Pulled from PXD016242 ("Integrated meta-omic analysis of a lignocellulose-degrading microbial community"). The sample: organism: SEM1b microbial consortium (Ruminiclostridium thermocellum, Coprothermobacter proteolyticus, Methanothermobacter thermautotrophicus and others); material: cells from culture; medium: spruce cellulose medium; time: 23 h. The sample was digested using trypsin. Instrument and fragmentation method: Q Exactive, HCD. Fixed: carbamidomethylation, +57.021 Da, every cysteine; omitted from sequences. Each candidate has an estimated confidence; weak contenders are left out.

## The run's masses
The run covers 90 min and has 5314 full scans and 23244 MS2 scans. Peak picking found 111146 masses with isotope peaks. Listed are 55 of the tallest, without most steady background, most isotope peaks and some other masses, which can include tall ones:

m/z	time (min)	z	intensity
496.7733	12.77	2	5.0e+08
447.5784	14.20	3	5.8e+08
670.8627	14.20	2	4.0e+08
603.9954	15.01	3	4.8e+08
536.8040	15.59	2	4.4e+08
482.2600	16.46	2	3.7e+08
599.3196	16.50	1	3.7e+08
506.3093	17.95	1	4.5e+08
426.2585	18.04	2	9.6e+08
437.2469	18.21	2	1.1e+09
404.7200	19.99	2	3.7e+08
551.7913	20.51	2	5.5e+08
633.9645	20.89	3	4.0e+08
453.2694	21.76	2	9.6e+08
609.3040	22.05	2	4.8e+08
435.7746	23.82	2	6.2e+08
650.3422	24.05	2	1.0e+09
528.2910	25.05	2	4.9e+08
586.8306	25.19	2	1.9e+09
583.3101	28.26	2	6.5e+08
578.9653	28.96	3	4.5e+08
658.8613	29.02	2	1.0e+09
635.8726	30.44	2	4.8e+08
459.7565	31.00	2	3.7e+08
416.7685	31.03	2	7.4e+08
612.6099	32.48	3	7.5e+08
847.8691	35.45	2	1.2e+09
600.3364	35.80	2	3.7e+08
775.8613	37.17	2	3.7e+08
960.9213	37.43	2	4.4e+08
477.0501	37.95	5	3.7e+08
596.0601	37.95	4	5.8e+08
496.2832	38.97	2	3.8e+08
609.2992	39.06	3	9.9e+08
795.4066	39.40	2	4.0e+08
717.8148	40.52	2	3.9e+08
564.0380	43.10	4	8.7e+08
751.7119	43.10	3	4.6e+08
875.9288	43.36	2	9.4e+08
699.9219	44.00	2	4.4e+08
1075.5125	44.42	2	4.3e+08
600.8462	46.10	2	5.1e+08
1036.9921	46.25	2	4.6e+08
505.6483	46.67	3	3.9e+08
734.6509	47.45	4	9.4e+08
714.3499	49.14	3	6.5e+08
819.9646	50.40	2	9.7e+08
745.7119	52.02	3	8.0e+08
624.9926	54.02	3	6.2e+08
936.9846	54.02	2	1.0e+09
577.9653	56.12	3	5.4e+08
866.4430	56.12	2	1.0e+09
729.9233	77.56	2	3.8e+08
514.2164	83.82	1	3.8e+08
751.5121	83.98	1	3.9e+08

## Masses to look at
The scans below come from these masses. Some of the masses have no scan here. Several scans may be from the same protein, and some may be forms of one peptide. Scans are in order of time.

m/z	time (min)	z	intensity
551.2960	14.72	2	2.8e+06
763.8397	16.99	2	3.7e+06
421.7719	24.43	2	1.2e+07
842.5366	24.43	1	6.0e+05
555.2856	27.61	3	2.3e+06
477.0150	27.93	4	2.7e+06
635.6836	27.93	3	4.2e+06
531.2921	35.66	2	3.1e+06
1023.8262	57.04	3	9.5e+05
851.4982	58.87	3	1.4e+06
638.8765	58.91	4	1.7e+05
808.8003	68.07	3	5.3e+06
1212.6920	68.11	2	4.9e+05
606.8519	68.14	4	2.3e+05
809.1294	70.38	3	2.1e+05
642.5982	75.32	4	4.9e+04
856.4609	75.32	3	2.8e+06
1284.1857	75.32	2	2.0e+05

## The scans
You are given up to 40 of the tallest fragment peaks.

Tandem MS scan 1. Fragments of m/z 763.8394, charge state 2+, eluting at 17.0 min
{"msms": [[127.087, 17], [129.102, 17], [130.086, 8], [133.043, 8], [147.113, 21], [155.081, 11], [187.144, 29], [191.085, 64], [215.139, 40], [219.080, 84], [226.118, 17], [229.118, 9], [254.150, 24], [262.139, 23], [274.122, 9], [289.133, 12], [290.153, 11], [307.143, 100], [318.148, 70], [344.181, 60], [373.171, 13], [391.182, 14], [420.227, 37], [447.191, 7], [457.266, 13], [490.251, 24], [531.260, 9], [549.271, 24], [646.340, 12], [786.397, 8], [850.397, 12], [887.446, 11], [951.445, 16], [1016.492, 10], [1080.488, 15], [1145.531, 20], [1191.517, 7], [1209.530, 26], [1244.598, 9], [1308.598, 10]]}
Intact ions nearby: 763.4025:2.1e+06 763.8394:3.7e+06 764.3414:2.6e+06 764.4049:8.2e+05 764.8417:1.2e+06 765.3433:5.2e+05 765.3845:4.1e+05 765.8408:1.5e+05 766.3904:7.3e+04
Peak annotations: 147.113 [y1] | 262.139 [y2] | 391.182 [y3] | 490.251 [y4] | 646.340 [y6] | 850.397 [y8] | 951.445 [y9] | 1080.488 [y10] | 1209.530 [y11] | 1308.598 [y12] | 219.080 [b2] | 318.148 [b3] | 447.191 [b4] | 129.102 [y1-H2O] | 130.086 [y1-NH3] | 373.171 [y3-H2O] | 786.397 [y8-CH4SO] | 887.446 [y9-CH4SO] | 1016.492 [y10-CH4SO] | 1145.531 [y11-CH4SO] | 1191.517 [y11-H2O] | 1244.598 [y12-CH4SO] | 155.081 [b2-CH4SO] | 254.150 [b3-CH4SO] | 191.085 [a2] | 290.153 [a3] | 229.118 [VE internal]
Proposed sequence: M[Oxidation]AVEETGM[Oxidation]GVVEDK (confidence 99%)

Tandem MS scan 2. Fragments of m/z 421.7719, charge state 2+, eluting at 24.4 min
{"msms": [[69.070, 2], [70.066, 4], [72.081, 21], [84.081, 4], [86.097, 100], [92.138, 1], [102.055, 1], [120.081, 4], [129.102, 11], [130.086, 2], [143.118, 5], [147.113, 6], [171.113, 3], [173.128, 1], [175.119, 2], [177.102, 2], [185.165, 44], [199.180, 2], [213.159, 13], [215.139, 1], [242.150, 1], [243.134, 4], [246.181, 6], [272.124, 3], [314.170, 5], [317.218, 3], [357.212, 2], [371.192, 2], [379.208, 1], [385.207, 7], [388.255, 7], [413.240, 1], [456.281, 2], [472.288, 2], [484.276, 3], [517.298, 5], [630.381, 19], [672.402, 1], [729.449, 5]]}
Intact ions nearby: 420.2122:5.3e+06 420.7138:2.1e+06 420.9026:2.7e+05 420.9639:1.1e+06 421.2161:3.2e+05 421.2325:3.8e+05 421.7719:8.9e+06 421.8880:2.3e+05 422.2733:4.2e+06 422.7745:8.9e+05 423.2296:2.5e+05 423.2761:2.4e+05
Peak annotations: 147.113 [y1] | 246.181 [y2] | 317.218 [y3] | 388.255 [y4] | 517.298 [y5] | 630.381 [y6] | 729.449 [y7] | 213.159 [b2] | 129.102 [y1-H2O] | 130.086 [y1-NH3] | 185.165 [a2] | 143.118 [AV-CO internal] | 171.113 [AV internal] | 215.139 [LE-CO internal] | 242.150 [AAV internal] | 243.134 [LE internal] | 272.124 [EAA internal] | 314.170 [LEA internal] | 371.192 [EAAV internal] | 385.207 [LEAA internal] | 413.240 [VLEA internal] | 72.081 [imm(V)] | 84.081 [imm(K-NH3)] | 86.097 [imm(L/I)] | 102.055 [imm(E)]
Proposed sequence: IVLEAAVK (confidence 99%)

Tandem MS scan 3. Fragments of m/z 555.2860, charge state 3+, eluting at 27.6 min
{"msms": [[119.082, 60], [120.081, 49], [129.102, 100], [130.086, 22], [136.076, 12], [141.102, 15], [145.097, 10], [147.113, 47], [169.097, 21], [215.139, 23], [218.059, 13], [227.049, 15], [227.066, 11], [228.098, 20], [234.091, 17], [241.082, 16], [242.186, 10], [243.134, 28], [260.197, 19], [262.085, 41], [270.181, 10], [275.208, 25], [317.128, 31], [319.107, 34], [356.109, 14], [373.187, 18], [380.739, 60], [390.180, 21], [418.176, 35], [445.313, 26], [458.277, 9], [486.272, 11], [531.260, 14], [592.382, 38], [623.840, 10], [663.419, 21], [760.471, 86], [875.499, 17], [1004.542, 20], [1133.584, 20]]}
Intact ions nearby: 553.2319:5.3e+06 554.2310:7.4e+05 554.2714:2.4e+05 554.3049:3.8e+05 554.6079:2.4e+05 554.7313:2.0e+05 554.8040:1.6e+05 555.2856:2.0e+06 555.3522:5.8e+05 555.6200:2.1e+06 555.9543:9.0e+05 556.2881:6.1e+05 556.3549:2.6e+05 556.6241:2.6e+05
Peak annotations: 147.113 [y1] | 275.208 [y2] | 445.313 [y4] | 592.382 [y5] | 663.419 [y6] | 760.471 [y7] | 380.739 [y7^2+] | 875.499 [y8] | 1004.542 [y9] | 1133.584 [y10] | 623.840 [y11^2+] | 262.085 [b2] | 319.107 [b3] | 418.176 [b4] | 531.260 [b5] | 129.102 [y1-H2O] | 130.086 [y1-NH3] | 234.091 [a2] | 390.180 [a4] | 141.102 [PA-CO internal] | 169.097 [PA internal] | 215.139 [IE-CO internal] | 218.059 [CG internal] | 242.186 [IK internal] | 243.134 [IE internal] | 270.181 [GVI internal] | 317.128 [CGV internal] | 373.187 [PAFG internal] | 486.272 [PAFGI internal] | 120.081 [imm(F)]
Proposed sequence: TCGVIEEDPAFGIKK (confidence 99%)

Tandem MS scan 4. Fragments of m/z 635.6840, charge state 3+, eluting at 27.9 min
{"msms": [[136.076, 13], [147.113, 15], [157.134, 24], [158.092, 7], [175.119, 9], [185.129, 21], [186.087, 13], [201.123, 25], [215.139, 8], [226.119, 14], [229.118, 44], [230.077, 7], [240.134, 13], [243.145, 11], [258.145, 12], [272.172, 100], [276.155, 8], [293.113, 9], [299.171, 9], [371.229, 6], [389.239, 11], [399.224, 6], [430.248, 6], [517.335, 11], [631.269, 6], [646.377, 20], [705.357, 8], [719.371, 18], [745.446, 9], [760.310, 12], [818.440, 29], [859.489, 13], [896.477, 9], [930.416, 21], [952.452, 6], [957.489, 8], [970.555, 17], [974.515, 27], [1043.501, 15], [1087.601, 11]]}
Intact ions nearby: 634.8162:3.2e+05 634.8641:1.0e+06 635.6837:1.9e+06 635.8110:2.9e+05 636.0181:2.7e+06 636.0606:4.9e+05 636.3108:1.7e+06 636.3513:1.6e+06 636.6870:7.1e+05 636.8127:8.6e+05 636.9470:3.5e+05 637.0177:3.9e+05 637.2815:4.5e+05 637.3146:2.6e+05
Peak annotations: 147.113 [y1] | 276.155 [y2] | 389.239 [y3] | 517.335 [y4] | 646.377 [y5] | 745.446 [y6] | 859.489 [y7] | 430.248 [y7^2+] | 974.515 [y8] | 1087.601 [y9] | 896.477 [y15^2+] | 185.129 [b2] | 299.171 [b3] | 719.371 [b6] | 818.440 [b7] | 258.145 [y2-H2O] | 371.229 [y3-H2O] | 957.489 [y8-NH3] | 157.134 [a2] | 158.092 [AN-CO internal] | 186.087 [AN internal] | 201.123 [EV-CO internal] | 229.118 [EV internal] | 230.077 [DN internal] | 243.145 [NK internal] | 293.113 [YE internal] | 136.076 [imm(Y)]
Proposed sequence: IANKYEVIDNVEKLEK (confidence 99%)

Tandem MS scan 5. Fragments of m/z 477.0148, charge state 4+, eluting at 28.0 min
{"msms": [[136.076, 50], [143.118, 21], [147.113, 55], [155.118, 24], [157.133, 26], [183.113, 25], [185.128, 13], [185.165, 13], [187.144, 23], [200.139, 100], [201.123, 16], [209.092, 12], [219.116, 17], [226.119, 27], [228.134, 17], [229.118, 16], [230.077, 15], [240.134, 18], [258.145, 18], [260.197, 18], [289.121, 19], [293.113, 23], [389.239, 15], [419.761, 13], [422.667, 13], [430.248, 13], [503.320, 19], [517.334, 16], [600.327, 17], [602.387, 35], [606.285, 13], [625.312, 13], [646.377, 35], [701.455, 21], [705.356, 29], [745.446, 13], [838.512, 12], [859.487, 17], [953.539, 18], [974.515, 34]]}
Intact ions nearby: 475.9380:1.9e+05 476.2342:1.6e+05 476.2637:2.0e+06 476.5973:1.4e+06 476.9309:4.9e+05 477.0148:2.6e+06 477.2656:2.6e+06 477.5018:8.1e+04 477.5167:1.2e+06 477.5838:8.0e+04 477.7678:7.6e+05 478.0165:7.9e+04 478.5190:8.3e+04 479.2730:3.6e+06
Same neutral mass as scan 4, in a different charge state and at about the same time. Recurring here: that scan's y1, y3, y4, y5, y6, y7, y7^2+ and y8.
Peak annotations: 147.113 [y1] | 389.239 [y3] | 517.334 [y4] | 646.377 [y5] | 745.446 [y6] | 859.487 [y7] | 430.248 [y7^2+] | 974.515 [y8] | 185.128 [b2] | 258.145 [y2-H2O] | 157.133 [a2] | 136.076 [imm(Y)]
Proposed sequence: IANKYEVIDNVEKLEK (confidence 99%)

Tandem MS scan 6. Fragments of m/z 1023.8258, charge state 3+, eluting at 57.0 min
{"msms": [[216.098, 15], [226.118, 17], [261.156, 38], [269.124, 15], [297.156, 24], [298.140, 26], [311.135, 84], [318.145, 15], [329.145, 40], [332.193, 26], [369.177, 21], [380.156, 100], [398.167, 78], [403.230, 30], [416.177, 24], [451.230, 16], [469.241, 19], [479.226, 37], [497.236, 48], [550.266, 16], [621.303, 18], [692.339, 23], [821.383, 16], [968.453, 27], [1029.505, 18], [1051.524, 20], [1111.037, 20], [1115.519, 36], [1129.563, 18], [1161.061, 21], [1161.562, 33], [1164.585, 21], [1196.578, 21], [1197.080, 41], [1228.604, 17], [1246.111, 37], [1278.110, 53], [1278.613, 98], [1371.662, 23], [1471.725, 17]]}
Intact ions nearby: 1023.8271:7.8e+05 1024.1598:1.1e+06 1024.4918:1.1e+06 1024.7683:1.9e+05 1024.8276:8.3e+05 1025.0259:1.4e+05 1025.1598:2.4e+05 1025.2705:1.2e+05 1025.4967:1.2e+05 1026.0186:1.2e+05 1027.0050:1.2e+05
Peak annotations: 261.156 [y2] | 332.193 [y3] | 403.230 [y4] | 550.266 [y5] | 621.303 [y6] | 692.339 [y7] | 821.383 [y8] | 968.453 [y9] | 1115.519 [y10] | 1228.604 [y11] | 1471.725 [y13] | 1161.061 [y20^2+] | 1196.578 [y21^2+] | 1278.110 [y22^2+] | 329.145 [b3] | 416.177 [b4] | 1051.524 [y10-CH4SO] | 1164.585 [y21-CH4SO^2+] | 1246.111 [y22-CH4SO^2+] | 311.135 [b3-H2O] | 398.167 [b4-H2O] | 497.236 [b5-H2O] | 216.098 [QS internal] | 1161.562 [y20^2+ 13C] | 1197.080 [y21^2+ 13C] | 1278.613 [y22^2+ 13C]
Proposed sequence: EAQSVYATYTQEQVDKIFFEAAM[Oxidation]AANK (confidence 99%)

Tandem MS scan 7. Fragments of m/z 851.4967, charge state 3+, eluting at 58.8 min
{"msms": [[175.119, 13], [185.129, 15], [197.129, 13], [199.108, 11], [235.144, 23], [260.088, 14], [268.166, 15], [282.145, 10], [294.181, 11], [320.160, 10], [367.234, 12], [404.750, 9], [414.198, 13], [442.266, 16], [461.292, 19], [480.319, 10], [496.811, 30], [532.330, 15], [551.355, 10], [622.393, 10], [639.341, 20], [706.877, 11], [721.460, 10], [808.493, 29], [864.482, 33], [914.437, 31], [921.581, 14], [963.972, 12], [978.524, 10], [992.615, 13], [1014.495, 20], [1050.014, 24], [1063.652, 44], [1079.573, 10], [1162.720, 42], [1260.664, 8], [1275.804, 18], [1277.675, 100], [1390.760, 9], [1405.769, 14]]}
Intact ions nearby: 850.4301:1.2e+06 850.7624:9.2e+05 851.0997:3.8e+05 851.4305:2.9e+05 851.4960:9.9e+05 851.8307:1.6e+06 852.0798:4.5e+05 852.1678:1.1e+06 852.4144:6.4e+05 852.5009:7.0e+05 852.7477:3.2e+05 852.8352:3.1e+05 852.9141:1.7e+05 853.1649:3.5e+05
Peak annotations: 294.181 [y2] | 864.482 [y8] | 978.524 [y9] | 1079.573 [y10] | 1277.675 [y12] | 639.341 [y12^2+] | 1390.760 [y13] | 442.266 [b4] | 808.493 [b8] | 404.750 [b8^2+] | 921.581 [b9] | 461.292 [b9^2+] | 992.615 [b10] | 496.811 [b10^2+] | 1063.652 [b11] | 532.330 [b11^2+] | 1162.720 [b12] | 1275.804 [b13] | 185.129 [IA internal] | 199.108 [PT internal] | 268.166 [PLG internal] | 367.234 [PLGV internal] | 414.198 [PTTN internal] | 480.319 [PLGVI internal] | 551.355 [PLGVIA internal]
Proposed sequence: KIAEPLGVIAAVIPTTNPTSTAIFK (confidence 90%)

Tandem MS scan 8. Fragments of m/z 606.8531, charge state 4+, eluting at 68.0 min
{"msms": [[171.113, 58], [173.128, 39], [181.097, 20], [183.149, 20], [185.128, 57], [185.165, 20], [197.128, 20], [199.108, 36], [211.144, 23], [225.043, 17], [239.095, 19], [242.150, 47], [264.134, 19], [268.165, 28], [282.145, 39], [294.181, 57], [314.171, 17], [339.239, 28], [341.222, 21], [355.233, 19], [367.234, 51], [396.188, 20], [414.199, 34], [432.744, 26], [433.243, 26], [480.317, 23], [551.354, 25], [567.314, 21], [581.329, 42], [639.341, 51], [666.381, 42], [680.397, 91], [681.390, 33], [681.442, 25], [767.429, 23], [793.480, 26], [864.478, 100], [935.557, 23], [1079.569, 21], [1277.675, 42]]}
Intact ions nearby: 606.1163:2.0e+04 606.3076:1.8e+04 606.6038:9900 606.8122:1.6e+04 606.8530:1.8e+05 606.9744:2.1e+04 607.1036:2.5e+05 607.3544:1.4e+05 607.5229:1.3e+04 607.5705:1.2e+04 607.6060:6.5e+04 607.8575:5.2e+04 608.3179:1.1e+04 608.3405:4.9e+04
Relative to scan 7, this peptide measures about 128.08 Da lighter. Shared peaks include that scan's y2, y8, y10, y12 and y12^2+. Moved by the same mass: scan 7's b8 to 680.397 (b7 here), b9 to 793.480 (b8 here), b11 to 935.557 (b10 here).
Peak annotations: 294.181 [y2] | 666.381 [y6] | 767.429 [y7] | 864.478 [y8] | 432.744 [y8^2+] | 1079.569 [y10] | 1277.675 [y12] | 639.341 [y12^2+] | 185.128 [b2] | 314.171 [b3] | 581.329 [b6] | 680.397 [b7] | 793.480 [b8] | 935.557 [b10] | 171.113 [LG internal] | 181.097 [PT-H2O internal] | 183.149 [PL-CO internal] | 199.108 [PT internal] | 211.144 [PL internal] | 242.150 [AAV internal] | 268.165 [PLG internal] | 355.233 [VIAA internal] | 367.234 [PLGV internal] | 414.199 [PTTN internal] | 433.243 [TAIF internal] | 480.317 [PLGVI internal] | 551.354 [PLGVIA internal]
Proposed sequence: IAEPLGVIAAVIPTTNPTSTAIFK (confidence 99%)

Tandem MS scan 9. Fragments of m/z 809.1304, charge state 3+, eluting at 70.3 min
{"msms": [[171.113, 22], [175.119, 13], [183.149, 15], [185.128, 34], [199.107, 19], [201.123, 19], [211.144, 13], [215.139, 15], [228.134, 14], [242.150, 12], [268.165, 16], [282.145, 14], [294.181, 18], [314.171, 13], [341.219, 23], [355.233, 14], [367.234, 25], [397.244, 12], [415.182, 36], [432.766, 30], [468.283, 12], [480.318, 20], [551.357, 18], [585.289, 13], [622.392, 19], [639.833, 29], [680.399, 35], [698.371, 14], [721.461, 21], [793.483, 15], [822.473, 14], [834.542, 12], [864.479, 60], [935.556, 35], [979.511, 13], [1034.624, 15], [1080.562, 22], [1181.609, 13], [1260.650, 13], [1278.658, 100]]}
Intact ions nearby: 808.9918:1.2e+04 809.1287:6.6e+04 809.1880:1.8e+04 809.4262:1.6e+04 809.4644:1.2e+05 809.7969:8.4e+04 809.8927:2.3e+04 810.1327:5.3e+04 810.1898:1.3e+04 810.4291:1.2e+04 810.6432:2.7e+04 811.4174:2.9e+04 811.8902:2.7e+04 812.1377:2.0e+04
Compared with scan 8, this peptide measures about 0.99 Da heavier. The peaks in common include that scan's b2, b3, b7, b8, b10, y2 and y8. Shifted by that mass, divided by the ion's charge: scan 8's y10 to 1080.562, y12 to 1278.658, y12^2+ to 639.833.
Peak annotations: 294.181 [y2] | 864.479 [y8] | 979.511 [y9] | 1080.562 [y10] | 1181.609 [y11] | 1278.658 [y12] | 639.833 [y12^2+] | 185.128 [b2] | 314.171 [b3] | 680.399 [b7] | 793.483 [b8] | 935.556 [b10] | 1034.624 [b11] | 1260.650 [y12-H2O] | 171.113 [LG internal] | 183.149 [PL-CO internal] | 199.107 [PT internal] | 211.144 [PL internal] | 242.150 [AAV internal] | 268.165 [PLG internal] | 341.219 [GVIA internal] | 355.233 [VIAA internal] | 367.234 [PLGV internal] | 415.182 [PTTN[Deamidated] internal] | 480.318 [PLGVI internal] | 551.357 [PLGVIA internal]
Proposed sequence: IAEPLGVIAAVIPTTN[Deamidated]PTSTAIFK (confidence 99%)

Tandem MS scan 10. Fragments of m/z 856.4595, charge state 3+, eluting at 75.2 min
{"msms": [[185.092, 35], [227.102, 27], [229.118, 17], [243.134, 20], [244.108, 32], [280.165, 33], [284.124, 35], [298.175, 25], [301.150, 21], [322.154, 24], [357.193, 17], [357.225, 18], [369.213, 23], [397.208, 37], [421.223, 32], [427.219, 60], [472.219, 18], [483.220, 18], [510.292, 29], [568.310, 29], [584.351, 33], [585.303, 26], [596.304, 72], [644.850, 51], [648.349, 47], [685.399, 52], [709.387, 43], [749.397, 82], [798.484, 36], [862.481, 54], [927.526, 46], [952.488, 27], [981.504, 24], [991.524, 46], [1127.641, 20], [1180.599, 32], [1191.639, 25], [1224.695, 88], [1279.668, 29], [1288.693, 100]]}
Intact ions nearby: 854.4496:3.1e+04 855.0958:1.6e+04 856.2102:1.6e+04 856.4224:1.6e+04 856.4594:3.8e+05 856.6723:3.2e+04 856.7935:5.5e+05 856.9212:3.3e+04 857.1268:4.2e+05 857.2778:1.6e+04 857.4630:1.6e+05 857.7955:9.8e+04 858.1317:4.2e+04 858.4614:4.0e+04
Peak annotations: 322.154 [y2] | 421.223 [y3] | 648.349 [y5] | 749.397 [y6] | 862.481 [y7] | 991.524 [y8] | 1191.639 [y10] | 1288.693 [y11] | 644.850 [y11^2+] | 483.220 [b6] | 596.304 [b7] | 709.387 [b8] | 952.488 [b10] | 1180.599 [b12] | 1279.668 [b13] | 357.225 [y3-CH4SO] | 584.351 [y5-CH4SO] | 685.399 [y6-CH4SO] | 798.484 [y7-CH4SO] | 927.526 [y8-CH4SO] | 1127.641 [y10-CH4SO] | 1224.695 [y11-CH4SO] | 568.310 [a7] | 185.092 [PS internal] | 227.102 [PE internal] | 229.118 [ID internal] | 243.134 [LE internal] | 244.108 [GW internal] | 280.165 [PSL-H2O internal] | 284.124 [PEG internal] | 298.175 [PSL internal] | 357.193 [IGW internal] | 397.208 [PEGI internal] | 427.219 [PSLE internal] | 472.219 [GWID internal] | 510.292 [PEGII internal]
Proposed sequence: AGAPEGIIGWIDVPSLELTNLVM[Oxidation]R (confidence 99%)

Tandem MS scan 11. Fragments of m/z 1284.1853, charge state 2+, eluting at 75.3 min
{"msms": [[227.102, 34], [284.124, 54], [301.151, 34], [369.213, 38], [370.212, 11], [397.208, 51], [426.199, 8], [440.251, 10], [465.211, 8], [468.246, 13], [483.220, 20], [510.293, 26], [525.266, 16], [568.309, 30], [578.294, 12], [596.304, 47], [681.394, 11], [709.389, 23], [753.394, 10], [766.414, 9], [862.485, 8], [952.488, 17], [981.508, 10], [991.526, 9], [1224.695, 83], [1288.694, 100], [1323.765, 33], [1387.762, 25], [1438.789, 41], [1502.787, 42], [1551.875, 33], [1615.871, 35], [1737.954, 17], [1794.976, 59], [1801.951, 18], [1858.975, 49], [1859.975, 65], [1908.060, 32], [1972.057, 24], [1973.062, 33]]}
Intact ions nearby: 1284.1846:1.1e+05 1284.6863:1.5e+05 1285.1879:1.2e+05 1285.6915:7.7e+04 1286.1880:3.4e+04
The same neutral mass as scan 10, at another charge and at about the same time. Recurring here: that scan's b6, b7, b8, b10, y7, y8 and y11.
Peak annotations: 862.485 [y7] | 991.526 [y8] | 1288.694 [y11] | 1387.762 [y12] | 1502.787 [y13] | 1615.871 [y14] | 1801.951 [y15] | 1858.975 [y16] | 1972.057 [y17] | 426.199 [b5] | 483.220 [b6] | 596.304 [b7] | 709.389 [b8] | 766.414 [b9] | 952.488 [b10] | 1224.695 [y11-CH4SO] | 1323.765 [y12-CH4SO] | 1438.789 [y13-CH4SO] | 1551.875 [y14-CH4SO] | 1737.954 [y15-CH4SO] | 1794.976 [y16-CH4SO] | 1908.060 [y17-CH4SO] | 465.211 [b6-H2O] | 578.294 [b7-H2O] | 568.309 [a7] | 681.394 [a8] | 284.124 [PEG internal] | 397.208 [PEGI internal] | 510.293 [PEGII internal] | 1859.975 [y16 13C] | 1973.062 [y17 13C]
Proposed sequence: AGAPEGIIGWIDVPSLELTNLVM[Oxidation]R (confidence 90%)

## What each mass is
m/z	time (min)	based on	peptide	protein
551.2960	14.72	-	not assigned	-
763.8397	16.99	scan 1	M[Oxidation]AVEETGM[Oxidation]GVVEDK	Aldehyde-alcohol dehydrogenase (A3DCI2)
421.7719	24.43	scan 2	IVLEAAVK	Aldehyde-alcohol dehydrogenase (A3DCI2)
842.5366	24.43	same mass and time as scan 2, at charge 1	IVLEAAVK	Aldehyde-alcohol dehydrogenase (A3DCI2)
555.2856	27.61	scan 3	TCGVIEEDPAFGIKK	Aldehyde-alcohol dehydrogenase (A3DCI2)
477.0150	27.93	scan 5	IANKYEVIDNVEKLEK	Aldehyde-alcohol dehydrogenase (A3DCI2)
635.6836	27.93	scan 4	IANKYEVIDNVEKLEK	Aldehyde-alcohol dehydrogenase (A3DCI2)
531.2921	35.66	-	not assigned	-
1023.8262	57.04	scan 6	EAQSVYATYTQEQVDKIFFEAAM[Oxidation]AANK	Aldehyde-alcohol dehydrogenase (A3DCI2)
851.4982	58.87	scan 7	KIAEPLGVIAAVIPTTNPTSTAIFK	Aldehyde-alcohol dehydrogenase (A3DCI2)
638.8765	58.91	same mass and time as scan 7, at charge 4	KIAEPLGVIAAVIPTTNPTSTAIFK	Aldehyde-alcohol dehydrogenase (A3DCI2)
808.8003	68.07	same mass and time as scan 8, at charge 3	IAEPLGVIAAVIPTTNPTSTAIFK	Aldehyde-alcohol dehydrogenase (A3DCI2)
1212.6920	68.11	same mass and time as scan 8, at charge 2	IAEPLGVIAAVIPTTNPTSTAIFK	Aldehyde-alcohol dehydrogenase (A3DCI2)
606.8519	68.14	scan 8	IAEPLGVIAAVIPTTNPTSTAIFK	Aldehyde-alcohol dehydrogenase (A3DCI2)
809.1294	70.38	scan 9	IAEPLGVIAAVIPTTN[Deamidated]PTSTAIFK	Aldehyde-alcohol dehydrogenase (A3DCI2)
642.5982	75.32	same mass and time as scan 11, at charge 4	AGAPEGIIGWIDVPSLELTNLVM[Oxidation]R	Aldehyde-alcohol dehydrogenase (A3DCI2)
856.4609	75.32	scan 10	AGAPEGIIGWIDVPSLELTNLVM[Oxidation]R	Aldehyde-alcohol dehydrogenase (A3DCI2)
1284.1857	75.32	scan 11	AGAPEGIIGWIDVPSLELTNLVM[Oxidation]R	Aldehyde-alcohol dehydrogenase (A3DCI2)

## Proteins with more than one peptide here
- Scans 1, 2, 3, 4, 5, 6, 7, 8, 9, 10 and 11: 8 peptides of Aldehyde-alcohol dehydrogenase (Cthe_0423, A3DCI2, Acetivibrio thermocellus). These scans cover residues 4-19, 26-52, 60-73, 93-131 and 160-191 of its 873 residues.